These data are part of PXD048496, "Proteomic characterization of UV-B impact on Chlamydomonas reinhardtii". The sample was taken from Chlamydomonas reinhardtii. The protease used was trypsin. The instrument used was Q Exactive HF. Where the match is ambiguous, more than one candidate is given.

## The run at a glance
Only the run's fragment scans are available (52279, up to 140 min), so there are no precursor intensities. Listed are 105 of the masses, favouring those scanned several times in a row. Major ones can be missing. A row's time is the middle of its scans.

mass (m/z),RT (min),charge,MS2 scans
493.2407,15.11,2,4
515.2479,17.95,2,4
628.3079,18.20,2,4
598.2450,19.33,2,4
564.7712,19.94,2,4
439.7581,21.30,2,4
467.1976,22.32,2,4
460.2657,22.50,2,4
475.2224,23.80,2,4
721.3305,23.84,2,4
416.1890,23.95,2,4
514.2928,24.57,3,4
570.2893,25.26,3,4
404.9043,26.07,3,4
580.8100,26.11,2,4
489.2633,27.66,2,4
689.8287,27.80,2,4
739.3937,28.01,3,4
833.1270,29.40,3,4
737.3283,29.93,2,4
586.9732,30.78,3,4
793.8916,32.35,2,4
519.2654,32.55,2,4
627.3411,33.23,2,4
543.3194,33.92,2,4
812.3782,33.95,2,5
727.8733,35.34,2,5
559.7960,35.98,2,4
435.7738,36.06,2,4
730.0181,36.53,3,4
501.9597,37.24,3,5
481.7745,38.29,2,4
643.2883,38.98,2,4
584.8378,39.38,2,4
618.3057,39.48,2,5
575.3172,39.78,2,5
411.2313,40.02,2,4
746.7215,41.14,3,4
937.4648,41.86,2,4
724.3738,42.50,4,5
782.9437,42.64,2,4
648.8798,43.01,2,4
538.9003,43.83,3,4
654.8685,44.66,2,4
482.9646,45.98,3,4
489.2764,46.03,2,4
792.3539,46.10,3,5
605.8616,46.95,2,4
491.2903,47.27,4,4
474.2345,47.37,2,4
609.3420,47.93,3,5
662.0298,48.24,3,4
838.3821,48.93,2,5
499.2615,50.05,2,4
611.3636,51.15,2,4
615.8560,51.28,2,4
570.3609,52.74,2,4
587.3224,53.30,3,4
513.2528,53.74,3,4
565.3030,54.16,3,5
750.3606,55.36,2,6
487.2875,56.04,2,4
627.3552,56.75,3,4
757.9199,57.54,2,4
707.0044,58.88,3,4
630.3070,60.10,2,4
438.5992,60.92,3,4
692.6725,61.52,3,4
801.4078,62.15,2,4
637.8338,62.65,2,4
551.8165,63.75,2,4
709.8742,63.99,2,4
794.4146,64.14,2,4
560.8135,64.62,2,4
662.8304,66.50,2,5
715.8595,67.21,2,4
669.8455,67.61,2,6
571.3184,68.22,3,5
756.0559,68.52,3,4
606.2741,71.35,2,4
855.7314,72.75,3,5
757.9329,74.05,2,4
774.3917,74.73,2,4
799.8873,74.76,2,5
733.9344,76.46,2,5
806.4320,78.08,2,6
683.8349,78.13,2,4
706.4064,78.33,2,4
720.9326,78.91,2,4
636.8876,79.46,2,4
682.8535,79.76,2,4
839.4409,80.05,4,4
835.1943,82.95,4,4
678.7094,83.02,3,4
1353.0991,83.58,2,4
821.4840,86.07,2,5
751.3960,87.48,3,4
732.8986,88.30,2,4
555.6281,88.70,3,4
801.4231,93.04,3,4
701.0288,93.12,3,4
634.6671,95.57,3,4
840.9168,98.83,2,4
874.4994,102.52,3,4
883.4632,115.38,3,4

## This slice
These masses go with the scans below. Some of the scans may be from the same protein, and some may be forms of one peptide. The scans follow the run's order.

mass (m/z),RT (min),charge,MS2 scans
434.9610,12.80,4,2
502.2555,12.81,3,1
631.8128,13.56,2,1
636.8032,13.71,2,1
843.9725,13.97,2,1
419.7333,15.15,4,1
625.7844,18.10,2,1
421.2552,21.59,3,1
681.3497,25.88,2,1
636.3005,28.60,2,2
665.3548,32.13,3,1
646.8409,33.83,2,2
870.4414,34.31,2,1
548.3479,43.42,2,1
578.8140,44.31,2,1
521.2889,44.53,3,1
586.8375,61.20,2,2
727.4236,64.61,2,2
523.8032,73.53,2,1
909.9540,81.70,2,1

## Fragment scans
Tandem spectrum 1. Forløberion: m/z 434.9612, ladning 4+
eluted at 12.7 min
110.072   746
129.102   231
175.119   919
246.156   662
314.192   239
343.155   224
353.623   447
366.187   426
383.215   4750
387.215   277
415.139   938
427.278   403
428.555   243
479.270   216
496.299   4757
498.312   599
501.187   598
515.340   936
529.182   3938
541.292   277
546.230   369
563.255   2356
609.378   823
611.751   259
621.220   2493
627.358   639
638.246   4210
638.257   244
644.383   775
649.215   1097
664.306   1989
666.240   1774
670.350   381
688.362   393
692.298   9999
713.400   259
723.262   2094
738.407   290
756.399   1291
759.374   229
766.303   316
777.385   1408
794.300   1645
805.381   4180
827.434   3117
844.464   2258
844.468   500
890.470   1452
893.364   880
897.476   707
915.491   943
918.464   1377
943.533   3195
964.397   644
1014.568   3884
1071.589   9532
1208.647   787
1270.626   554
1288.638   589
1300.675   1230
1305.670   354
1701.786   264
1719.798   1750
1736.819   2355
Rank 1: C(cam)RDN(-nh3)HGAVAEEALRR
Conf.: 70%
From: Uncharacterized protein (CHLRE_09g388200v5, A8IZK3), if the peptide is right
Peak annotations: {"y1": 175.119, "y4": 515.340, "y5": 644.383, "y6^2+": 387.215, "y7": 844.464, "y8": 943.533, "y9": 1014.568, "y10": 1071.589, "y11": 1208.647, "y12": 1305.670, "b4": 529.182, "b5": 666.240, "b6": 723.262, "b7": 794.300, "b8": 893.364, "b9": 964.397, "b11^2+": 611.751, "y2-NH3": 314.192, "y3-NH3": 427.278, "y4-NH3": 498.312, "y5-NH3": 627.358, "y6-NH3": 756.399, "y7-NH3": 827.434, "y12-NH3": 1288.638, "b3-NH3": 415.139, "b5-NH3": 649.215, "b6-NH3^2+": 353.623, "b12-H2O^2+": 638.257, "a4": 501.187, "a5": 638.246, "a7": 766.303, "precursor": 1736.819, "imm H": 110.072}

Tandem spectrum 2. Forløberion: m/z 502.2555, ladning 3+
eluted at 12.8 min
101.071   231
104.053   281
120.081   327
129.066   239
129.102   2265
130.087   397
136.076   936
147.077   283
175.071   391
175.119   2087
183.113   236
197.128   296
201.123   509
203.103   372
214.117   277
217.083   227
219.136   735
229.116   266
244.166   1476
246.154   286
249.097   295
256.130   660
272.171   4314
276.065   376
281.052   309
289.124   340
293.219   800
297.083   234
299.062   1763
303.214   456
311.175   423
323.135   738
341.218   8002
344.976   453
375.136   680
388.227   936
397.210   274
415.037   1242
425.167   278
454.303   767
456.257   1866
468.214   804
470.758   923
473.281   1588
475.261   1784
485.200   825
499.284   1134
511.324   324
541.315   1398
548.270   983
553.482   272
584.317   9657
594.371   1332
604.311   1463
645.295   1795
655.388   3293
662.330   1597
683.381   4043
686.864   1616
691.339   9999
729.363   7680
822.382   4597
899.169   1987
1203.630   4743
Rank 1: RVAEQVMSESGGVR
Conf.: 99%
From: pyruvate, phosphate dikinase (CHLRE_17g734548v5, A0A2K3CR97)
Peak annotations: {"y1": 175.119, "y4": 388.227, "y5": 475.261, "y6": 604.311, "y7": 691.339, "y8": 822.382, "b4": 456.257, "b5": 584.317, "b6": 683.381, "b2-NH3^2+": 120.081, "a6": 655.388, "int(GGV)": 214.117, "imm Q": 101.071, "imm M": 104.053}

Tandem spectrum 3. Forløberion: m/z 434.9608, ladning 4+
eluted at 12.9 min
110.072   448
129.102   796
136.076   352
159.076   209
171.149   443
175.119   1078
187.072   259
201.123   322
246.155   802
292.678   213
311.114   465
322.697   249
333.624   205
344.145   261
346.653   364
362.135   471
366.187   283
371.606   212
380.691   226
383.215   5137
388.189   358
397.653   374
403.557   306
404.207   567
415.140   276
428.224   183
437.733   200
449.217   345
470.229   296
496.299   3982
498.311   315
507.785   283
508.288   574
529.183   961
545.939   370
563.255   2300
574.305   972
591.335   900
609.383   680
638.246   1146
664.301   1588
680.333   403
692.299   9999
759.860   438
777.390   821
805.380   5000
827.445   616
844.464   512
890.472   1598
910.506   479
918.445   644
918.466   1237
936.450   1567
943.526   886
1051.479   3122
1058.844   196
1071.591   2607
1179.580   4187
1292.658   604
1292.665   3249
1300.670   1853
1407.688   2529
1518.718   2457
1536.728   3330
Rank 1: C(pyrocam)RDNHGAVAEEALRR
Conf.: 40%
From: Uncharacterized protein (CHLRE_09g388200v5, A8IZK3), if the peptide is right
Peak annotations: {"y1": 175.119, "y5^2+": 322.697, "y7": 844.464, "y8": 943.526, "y9^2+": 507.785, "y10": 1071.591, "y11^3+": 403.557, "b3": 415.140, "b4": 529.183, "b5^2+": 333.624, "b6^2+": 362.135, "b7^2+": 397.653, "y4-NH3": 498.311, "y7-NH3": 827.445, "imm H": 110.072}

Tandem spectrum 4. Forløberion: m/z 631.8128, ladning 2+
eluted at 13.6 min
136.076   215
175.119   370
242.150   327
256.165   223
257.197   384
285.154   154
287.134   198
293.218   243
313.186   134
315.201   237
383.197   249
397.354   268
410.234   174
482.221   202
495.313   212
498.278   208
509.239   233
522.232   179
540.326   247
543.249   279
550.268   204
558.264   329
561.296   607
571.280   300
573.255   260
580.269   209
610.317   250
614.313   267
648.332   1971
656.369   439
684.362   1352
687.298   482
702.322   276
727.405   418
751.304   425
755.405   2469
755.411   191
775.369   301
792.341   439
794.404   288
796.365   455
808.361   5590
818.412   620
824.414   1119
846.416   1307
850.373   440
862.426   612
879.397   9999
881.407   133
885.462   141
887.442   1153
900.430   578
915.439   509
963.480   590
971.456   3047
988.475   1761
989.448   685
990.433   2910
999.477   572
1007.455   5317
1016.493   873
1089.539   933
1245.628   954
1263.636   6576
Rank 1: AALQAC(cam)SGSLER
Conf.: 99%
From: Ubiquitin carboxyl-terminal hydrolase (CHLRE_02g080350v5, A0A2K3E0J5)
Peak annotations: {"y1": 175.119, "y5": 561.296, "y6": 648.332, "y7": 808.361, "y8": 879.397, "y9": 1007.455, "b3": 256.165, "b7": 702.322, "y2-NH3": 287.134, "y9-H2O": 989.448, "y9-NH3": 990.433, "int(LQ)": 242.150, "int(ALQ)": 313.186}

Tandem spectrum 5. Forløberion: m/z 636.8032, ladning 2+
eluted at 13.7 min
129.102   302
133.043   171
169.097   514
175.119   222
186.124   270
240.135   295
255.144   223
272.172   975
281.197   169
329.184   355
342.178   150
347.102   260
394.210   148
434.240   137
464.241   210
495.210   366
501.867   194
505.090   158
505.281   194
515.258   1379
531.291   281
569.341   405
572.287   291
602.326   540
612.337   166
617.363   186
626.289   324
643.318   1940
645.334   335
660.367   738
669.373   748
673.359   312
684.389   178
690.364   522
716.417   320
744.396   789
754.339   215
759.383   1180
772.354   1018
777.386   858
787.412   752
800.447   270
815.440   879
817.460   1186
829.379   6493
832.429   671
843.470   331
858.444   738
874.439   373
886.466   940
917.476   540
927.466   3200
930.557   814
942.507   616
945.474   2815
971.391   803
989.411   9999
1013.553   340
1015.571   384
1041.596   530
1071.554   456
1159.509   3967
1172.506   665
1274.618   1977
Rank 1: IGIC(cam)GEQGGEPR
Conf.: 99%
From: pyruvate, phosphate dikinase (CHLRE_17g734548v5, A0A2K3CR97)
Peak annotations: {"y1": 175.119, "y2": 272.172, "y5": 515.258, "y6": 643.318, "y7": 772.354, "y8": 829.379, "y9": 989.411, "y9^2+": 495.210, "y11": 1159.509, "y2-NH3": 255.144, "y6-NH3": 626.289, "y7-H2O": 754.339, "y9-H2O": 971.391, "int(C(cam)GE)": 347.102, "imm C(cam)": 133.043}
Probably mixed in: APPPPAAAGGASPAAA [z=2] - b2 169.097, y4 329.184, b6 531.291, b7 602.326, b10 787.412, b11 858.444, b12 945.474

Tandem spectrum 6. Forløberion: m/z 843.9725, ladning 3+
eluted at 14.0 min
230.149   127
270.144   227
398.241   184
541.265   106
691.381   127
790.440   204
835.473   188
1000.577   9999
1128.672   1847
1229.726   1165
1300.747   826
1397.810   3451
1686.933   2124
Rank 1: unassigned
Part of the spectrum fits: TSTPATKPIVQTSSLR [z=2] - y7 790.440, y9 1000.577, y10 1128.672, y11 1229.726, y13 1397.810

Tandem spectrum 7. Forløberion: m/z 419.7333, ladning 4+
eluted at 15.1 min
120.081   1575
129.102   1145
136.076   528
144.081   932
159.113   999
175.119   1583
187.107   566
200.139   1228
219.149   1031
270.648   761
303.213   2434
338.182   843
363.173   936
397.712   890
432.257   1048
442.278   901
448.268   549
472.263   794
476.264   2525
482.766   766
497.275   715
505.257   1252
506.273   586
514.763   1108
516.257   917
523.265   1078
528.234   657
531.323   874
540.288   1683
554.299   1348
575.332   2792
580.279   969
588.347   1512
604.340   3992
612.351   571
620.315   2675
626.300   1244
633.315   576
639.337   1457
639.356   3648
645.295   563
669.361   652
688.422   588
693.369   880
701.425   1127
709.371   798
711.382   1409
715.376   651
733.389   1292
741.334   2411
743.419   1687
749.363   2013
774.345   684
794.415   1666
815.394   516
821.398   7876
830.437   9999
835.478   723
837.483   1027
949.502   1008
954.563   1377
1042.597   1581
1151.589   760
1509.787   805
Rank 1: ASPQHIVLPESVDKR
Conf.: 99%
From: Phosphate acetyltransferase (CHLRE_17g699000v5, A0A2K3CNT9)
Peak annotations: {"y1": 175.119, "y2": 303.213, "y5": 604.340, "y7": 830.437, "y9": 1042.597, "b7": 733.389, "y14-NH3^2+": 794.415, "b7-H2O": 715.376, "int(PQHI)": 476.264, "int(PQHIV)": 575.332}

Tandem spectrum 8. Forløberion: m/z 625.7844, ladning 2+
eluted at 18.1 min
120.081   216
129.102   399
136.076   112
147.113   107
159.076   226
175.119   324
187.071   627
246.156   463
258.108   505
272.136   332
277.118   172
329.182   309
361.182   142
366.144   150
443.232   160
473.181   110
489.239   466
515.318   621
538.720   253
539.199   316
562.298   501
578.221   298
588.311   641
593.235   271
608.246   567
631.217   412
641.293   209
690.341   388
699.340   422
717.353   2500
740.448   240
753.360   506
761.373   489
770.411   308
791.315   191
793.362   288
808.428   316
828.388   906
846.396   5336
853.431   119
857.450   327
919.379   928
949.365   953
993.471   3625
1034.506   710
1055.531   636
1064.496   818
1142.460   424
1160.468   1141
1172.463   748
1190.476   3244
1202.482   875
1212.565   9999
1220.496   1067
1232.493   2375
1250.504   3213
Rank 1: DAAFEEVQDAR
Conf.: 99%
From: Uncharacterized protein (CHLRE_12g510850v5, A8IKQ9)
Peak annotations: {"y1": 175.119, "y2": 246.156, "y3": 361.182, "y4": 489.239, "y5": 588.311, "y6": 717.353, "y7": 846.396, "y8": 993.471, "y9": 1064.496, "b2": 187.071, "b3": 258.108, "y6-H2O": 699.340, "y7-H2O": 828.388, "a2": 159.076, "imm F": 120.081}

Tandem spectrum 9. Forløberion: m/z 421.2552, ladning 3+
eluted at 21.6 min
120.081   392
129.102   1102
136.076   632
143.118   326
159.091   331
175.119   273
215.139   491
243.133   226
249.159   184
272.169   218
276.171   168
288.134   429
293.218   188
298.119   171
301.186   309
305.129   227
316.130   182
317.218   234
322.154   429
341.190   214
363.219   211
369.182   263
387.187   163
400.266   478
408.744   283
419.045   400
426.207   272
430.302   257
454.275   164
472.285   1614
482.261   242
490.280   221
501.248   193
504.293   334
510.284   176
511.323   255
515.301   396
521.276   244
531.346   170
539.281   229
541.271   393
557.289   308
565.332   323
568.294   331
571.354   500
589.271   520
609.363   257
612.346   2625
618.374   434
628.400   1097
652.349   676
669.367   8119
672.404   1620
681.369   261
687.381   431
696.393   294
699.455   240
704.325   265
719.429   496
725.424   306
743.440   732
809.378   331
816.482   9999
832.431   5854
Rank 1: VAFKPTSTIGIK
Conf.: 99%
From: Chorismate synthase (CHLRE_03g145747v5, A0A2K3DVB7)
Peak annotations: {"y3": 317.218, "y4": 430.302, "y5": 531.346, "y7": 719.429, "y8": 816.482, "y8^2+": 408.744, "b5^2+": 272.169, "y1-H2O": 129.102, "a2": 143.118, "int(PTST)": 387.187, "int(PTSTIG)": 557.289, "imm F": 120.081}

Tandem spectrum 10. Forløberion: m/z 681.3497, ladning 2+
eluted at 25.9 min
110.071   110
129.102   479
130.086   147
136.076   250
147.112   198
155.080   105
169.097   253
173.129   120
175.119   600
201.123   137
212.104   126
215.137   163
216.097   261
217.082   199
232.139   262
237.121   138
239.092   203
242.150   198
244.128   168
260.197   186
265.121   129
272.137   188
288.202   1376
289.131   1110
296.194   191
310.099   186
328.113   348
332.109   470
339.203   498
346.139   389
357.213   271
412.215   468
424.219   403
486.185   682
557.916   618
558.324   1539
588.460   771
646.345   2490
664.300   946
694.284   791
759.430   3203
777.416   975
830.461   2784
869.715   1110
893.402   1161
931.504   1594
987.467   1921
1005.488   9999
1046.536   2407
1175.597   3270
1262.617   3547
Rank 1: VSEDTALTAADLR
Conf.: 99%
From: pyruvate, phosphate dikinase (CHLRE_17g734548v5, A0A2K3CR97)
Peak annotations: {"y1": 175.119, "y2": 288.202, "y6": 646.345, "y7": 759.430, "y8": 830.461, "y9": 931.504, "y10": 1046.536, "y11": 1175.597, "y12": 1262.617, "b2-H2O": 169.097, "int(LT)": 215.137, "int(SE)": 217.082, "int(TAA)": 244.128, "int(SED)": 332.109, "int(ALTA)": 357.213}

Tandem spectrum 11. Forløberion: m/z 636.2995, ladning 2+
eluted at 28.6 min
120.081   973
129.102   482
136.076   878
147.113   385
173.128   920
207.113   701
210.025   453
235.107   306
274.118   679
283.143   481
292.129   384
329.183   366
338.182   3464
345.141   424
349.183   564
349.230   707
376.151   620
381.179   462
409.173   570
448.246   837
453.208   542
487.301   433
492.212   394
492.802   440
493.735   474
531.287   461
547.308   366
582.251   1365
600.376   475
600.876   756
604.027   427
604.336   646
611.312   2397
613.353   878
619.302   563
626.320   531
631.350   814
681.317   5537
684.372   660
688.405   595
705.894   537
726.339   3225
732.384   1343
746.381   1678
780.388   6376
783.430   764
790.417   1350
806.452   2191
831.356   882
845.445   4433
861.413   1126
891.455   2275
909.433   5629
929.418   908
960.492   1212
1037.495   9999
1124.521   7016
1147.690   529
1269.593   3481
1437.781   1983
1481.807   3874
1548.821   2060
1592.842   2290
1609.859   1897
Rank 1: FSGAEVVEDYR
Conf.: 99%
From: Ubiquitin carboxyl-terminal hydrolase (CHLRE_02g080350v5, A0A2K3E0J5)
Peak annotations: {"y2": 338.182, "y3": 453.208, "y4": 582.251, "y5": 681.317, "y6": 780.388, "y7": 909.433, "y9": 1037.495, "y10": 1124.521, "b2": 235.107, "b3": 292.129, "b5": 492.212, "b3-H2O": 274.118, "a2": 207.113, "int(SGAE)": 345.141, "imm F": 120.081, "imm Y": 136.076}

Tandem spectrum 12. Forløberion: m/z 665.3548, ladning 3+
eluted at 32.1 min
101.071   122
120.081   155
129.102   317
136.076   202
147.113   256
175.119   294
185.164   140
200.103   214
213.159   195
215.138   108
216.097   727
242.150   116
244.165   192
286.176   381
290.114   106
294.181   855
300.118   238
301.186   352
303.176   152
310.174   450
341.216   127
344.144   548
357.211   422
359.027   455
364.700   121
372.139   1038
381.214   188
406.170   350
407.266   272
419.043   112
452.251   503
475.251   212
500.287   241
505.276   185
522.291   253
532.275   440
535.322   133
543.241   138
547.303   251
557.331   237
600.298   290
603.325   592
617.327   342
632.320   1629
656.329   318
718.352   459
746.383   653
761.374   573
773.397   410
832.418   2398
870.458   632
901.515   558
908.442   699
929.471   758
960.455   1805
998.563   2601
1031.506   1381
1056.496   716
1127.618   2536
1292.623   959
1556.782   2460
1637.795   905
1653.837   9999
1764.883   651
Rank 1: VLQPPEREEAVQAVIC(cam)R
Conf.: 99%
From: Uncharacterized protein (CHLRE_02g142126v5, A8JDK1)
Peak annotations: {"y1": 175.119, "y4": 547.303, "y6": 746.383, "y13": 1556.782, "y14": 1653.837, "b2": 213.159, "b3": 341.216, "b5": 535.322, "b8^2+": 475.251, "y15-NH3": 1764.883, "a2": 185.164, "imm Q": 101.071}

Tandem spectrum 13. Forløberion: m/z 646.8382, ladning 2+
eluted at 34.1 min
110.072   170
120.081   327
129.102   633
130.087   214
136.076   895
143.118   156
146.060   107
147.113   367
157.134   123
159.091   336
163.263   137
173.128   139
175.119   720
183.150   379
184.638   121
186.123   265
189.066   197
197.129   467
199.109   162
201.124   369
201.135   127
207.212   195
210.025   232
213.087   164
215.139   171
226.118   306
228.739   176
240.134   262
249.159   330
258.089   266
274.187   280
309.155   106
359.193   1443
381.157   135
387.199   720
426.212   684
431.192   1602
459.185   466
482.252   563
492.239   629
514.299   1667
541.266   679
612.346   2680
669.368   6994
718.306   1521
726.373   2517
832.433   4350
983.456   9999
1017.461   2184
Rank 1: VPLPC(cam)PDLPER
Conf.: 90%
From: Ubiquitin carboxyl-terminal hydrolase (CHLRE_02g080350v5, A0A2K3E0J5)
Peak annotations: {"y1": 175.119, "y4": 514.299, "y6": 726.373, "y8": 983.456, "y8^2+": 492.239, "b2": 197.129}

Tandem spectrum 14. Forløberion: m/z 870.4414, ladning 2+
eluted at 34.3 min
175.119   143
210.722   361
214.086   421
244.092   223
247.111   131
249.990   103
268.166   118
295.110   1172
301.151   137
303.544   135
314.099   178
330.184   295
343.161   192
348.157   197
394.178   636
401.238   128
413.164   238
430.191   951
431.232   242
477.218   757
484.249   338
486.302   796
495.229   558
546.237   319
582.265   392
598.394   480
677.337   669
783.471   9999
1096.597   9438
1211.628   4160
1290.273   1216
Rank 1: VSNEVDPTDPSLPLTR
Conf.: 90%
From: Squalene synthase (CHLRE_03g175250v5, A0A2K3DXC5)
Peak annotations: {"y1": 175.119, "y4": 486.302, "y7": 783.471, "y10": 1096.597, "y11": 1211.628, "b3": 301.151, "b4": 430.191, "b4-NH3": 413.164, "int(NE)": 244.092, "int(NEV)": 343.161}

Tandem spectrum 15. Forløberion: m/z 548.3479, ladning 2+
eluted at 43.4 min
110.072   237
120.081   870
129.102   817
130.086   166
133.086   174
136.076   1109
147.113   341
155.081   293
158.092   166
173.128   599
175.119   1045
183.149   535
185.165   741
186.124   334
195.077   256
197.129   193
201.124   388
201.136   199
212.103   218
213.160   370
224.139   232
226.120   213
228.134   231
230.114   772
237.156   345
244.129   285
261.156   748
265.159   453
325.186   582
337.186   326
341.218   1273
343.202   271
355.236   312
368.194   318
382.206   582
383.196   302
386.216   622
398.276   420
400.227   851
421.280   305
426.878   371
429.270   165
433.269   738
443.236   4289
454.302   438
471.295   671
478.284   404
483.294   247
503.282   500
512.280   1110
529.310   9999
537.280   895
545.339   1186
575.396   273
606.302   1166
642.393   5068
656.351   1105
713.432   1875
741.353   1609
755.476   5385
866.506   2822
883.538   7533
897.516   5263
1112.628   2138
Rank 1: LVQLLPASVR
Conf.: 99%
From: AAA+ ATPase domain-containing protein (CHLRE_16g676850v5, A0A2K3CVB9)
Peak annotations: {"y1": 175.119, "y5": 529.310, "y5^2+": 265.159, "y6": 642.393, "y7": 755.476, "y8": 883.538, "b2": 213.160, "b3": 341.218, "b4": 454.302, "y1-NH3": 158.092, "y5-NH3": 512.280, "y8-NH3": 866.506, "y8-H2O^2+": 433.269, "y9-NH3^2+": 483.294, "a2": 185.165, "int(VQ)": 228.134, "int(QLL)": 355.236}

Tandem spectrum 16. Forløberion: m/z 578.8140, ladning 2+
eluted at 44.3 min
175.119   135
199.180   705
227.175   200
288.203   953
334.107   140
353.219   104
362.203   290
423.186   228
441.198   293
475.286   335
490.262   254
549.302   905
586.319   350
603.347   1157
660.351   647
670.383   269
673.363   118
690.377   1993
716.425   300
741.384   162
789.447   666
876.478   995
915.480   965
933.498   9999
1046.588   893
Rank 1: (pyro)-QLDTIQLSGAK
Conf.: 90%
From: Uncharacterized protein (CHLRE_03g196900v5, A8IWT7)
Peak annotations: {"y4": 362.203, "y5": 475.286, "y6": 603.347, "y7": 716.425, "b4": 441.198, "y6-NH3": 586.319, "y9-NH3": 915.480, "b4-H2O": 423.186}

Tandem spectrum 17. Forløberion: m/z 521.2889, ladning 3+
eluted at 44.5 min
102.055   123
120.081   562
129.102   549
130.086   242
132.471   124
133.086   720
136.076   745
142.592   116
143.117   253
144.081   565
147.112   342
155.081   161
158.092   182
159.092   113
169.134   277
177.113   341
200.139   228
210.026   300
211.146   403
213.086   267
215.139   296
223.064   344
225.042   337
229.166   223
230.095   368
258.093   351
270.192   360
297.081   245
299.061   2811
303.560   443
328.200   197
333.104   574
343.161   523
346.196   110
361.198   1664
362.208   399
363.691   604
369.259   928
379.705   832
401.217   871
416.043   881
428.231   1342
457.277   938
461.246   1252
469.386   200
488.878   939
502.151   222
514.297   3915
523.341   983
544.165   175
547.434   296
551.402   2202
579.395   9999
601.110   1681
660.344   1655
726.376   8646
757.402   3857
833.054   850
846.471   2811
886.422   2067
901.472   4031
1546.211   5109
Rank 1: LRVPLPC(cam)PDLPER
Conf.: 99%
From: Ubiquitin carboxyl-terminal hydrolase (CHLRE_02g080350v5, A0A2K3E0J5)
Peak annotations: {"y3": 401.217, "y4": 514.297, "y6": 726.376, "y6^2+": 363.691, "b2": 270.192, "b3": 369.259, "b5": 579.395, "y1-NH3": 158.092, "a5": 551.402, "imm E": 102.055}

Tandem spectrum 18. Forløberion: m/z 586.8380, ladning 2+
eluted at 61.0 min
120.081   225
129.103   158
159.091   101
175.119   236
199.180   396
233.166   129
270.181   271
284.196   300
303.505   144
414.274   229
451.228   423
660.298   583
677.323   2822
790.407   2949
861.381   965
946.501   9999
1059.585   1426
Rank 1: ILGVLPEFER
Conf.: 99%
From: NTF2 domain-containing protein (CHLRE_02g092400v5, A0A2K3E1D1)
Peak annotations: {"y1": 175.119, "y3": 451.228, "y5": 677.323, "y6": 790.407, "y8": 946.501, "y9": 1059.585, "b3": 284.196, "y5-NH3": 660.298, "a2": 199.180, "int(LGV)": 270.181, "imm F": 120.081}

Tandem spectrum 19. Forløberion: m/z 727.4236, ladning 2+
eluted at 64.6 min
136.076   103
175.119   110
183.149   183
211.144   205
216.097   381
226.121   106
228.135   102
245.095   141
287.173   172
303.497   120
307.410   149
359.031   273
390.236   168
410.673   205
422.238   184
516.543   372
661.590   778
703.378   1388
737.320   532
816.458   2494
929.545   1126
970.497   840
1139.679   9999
Rank 1: SGAVPLLIATDVAAR
Conf.: 90%
From: RNA helicase (CHLRE_12g539100v5, A0A2K3D5D3)
Peak annotations: {"y1": 175.119, "y7": 703.378, "y8": 816.458, "y9": 929.545, "y11": 1139.679, "b3": 216.097, "int(PL-CO)": 183.149, "int(PL)": 211.144, "int(GAV)": 228.135}

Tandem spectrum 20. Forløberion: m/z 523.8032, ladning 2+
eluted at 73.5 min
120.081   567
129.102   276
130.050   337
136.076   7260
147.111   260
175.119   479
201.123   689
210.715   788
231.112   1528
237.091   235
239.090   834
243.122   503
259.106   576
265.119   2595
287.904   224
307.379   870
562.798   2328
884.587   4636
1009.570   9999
Rank 1: unknown

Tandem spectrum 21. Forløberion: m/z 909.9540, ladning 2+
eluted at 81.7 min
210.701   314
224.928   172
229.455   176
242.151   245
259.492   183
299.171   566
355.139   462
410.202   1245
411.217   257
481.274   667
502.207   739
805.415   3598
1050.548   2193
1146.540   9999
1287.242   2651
Rank 1: QLGQVFPEDPYEQLR
Conf.: 90%
From: pyruvate, phosphate dikinase (CHLRE_17g734548v5, A0A2K3CR97)
Peak annotations: {"y6": 805.415, "y9": 1146.540, "b2": 242.151, "b3": 299.171, "b4-NH3": 410.202}

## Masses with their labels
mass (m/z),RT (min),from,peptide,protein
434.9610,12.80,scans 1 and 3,C(cam)RDN(-nh3)HGAVAEEALRR (uncertain),"Uncharacterized protein (A8IZK3), if the peptide is right"
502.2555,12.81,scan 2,RVAEQVMSESGGVR,"pyruvate, phosphate dikinase (A0A2K3CR97)"
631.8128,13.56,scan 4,AALQAC(cam)SGSLER,Ubiquitin carboxyl-terminal hydrolase (A0A2K3E0J5)
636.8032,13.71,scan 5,IGIC(cam)GEQGGEPR,"pyruvate, phosphate dikinase (A0A2K3CR97)"
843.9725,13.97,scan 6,unknown,-
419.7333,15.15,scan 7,ASPQHIVLPESVDKR,Phosphate acetyltransferase (A0A2K3CNT9)
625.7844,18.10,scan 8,DAAFEEVQDAR,Uncharacterized protein (A8IKQ9)
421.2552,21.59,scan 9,VAFKPTSTIGIK,Chorismate synthase (A0A2K3DVB7)
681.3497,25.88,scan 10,VSEDTALTAADLR,"pyruvate, phosphate dikinase (A0A2K3CR97)"
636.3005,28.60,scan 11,FSGAEVVEDYR,Ubiquitin carboxyl-terminal hydrolase (A0A2K3E0J5)
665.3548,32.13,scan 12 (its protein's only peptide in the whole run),VLQPPEREEAVQAVIC(cam)R,Uncharacterized protein (A8JDK1) (rests on one peptide)
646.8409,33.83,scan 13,VPLPC(cam)PDLPER,Ubiquitin carboxyl-terminal hydrolase (A0A2K3E0J5)
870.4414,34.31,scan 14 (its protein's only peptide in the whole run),VSNEVDPTDPSLPLTR,Squalene synthase (A0A2K3DXC5) (rests on one peptide)
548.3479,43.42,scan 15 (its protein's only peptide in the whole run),LVQLLPASVR,AAA+ ATPase domain-containing protein (A0A2K3CVB9) (rests on one peptide)
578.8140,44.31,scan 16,(pyro)-QLDTIQLSGAK,Uncharacterized protein (A8IWT7)
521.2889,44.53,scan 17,LRVPLPC(cam)PDLPER,Ubiquitin carboxyl-terminal hydrolase (A0A2K3E0J5)
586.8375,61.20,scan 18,ILGVLPEFER,NTF2 domain-containing protein (A0A2K3E1D1)
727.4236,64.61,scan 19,SGAVPLLIATDVAAR,RNA helicase (A0A2K3D5D3)
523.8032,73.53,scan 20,unknown,-
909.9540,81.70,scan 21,QLGQVFPEDPYEQLR,"pyruvate, phosphate dikinase (A0A2K3CR97)"

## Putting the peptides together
- Scans 2, 5, 10 and 21: 4 peptides of pyruvate, phosphate dikinase (CHLRE_17g734548v5, A0A2K3CR97). These scans cover residues 249-261, 273-287, 807-820 and 913-924 of its 967 residues.
- Scans 4, 11, 13 and 17: 4 peptides of Ubiquitin carboxyl-terminal hydrolase (CHLRE_02g080350v5, A0A2K3E0J5). These scans cover residues 128-140, 611-621 and 816-827 of its 945 residues.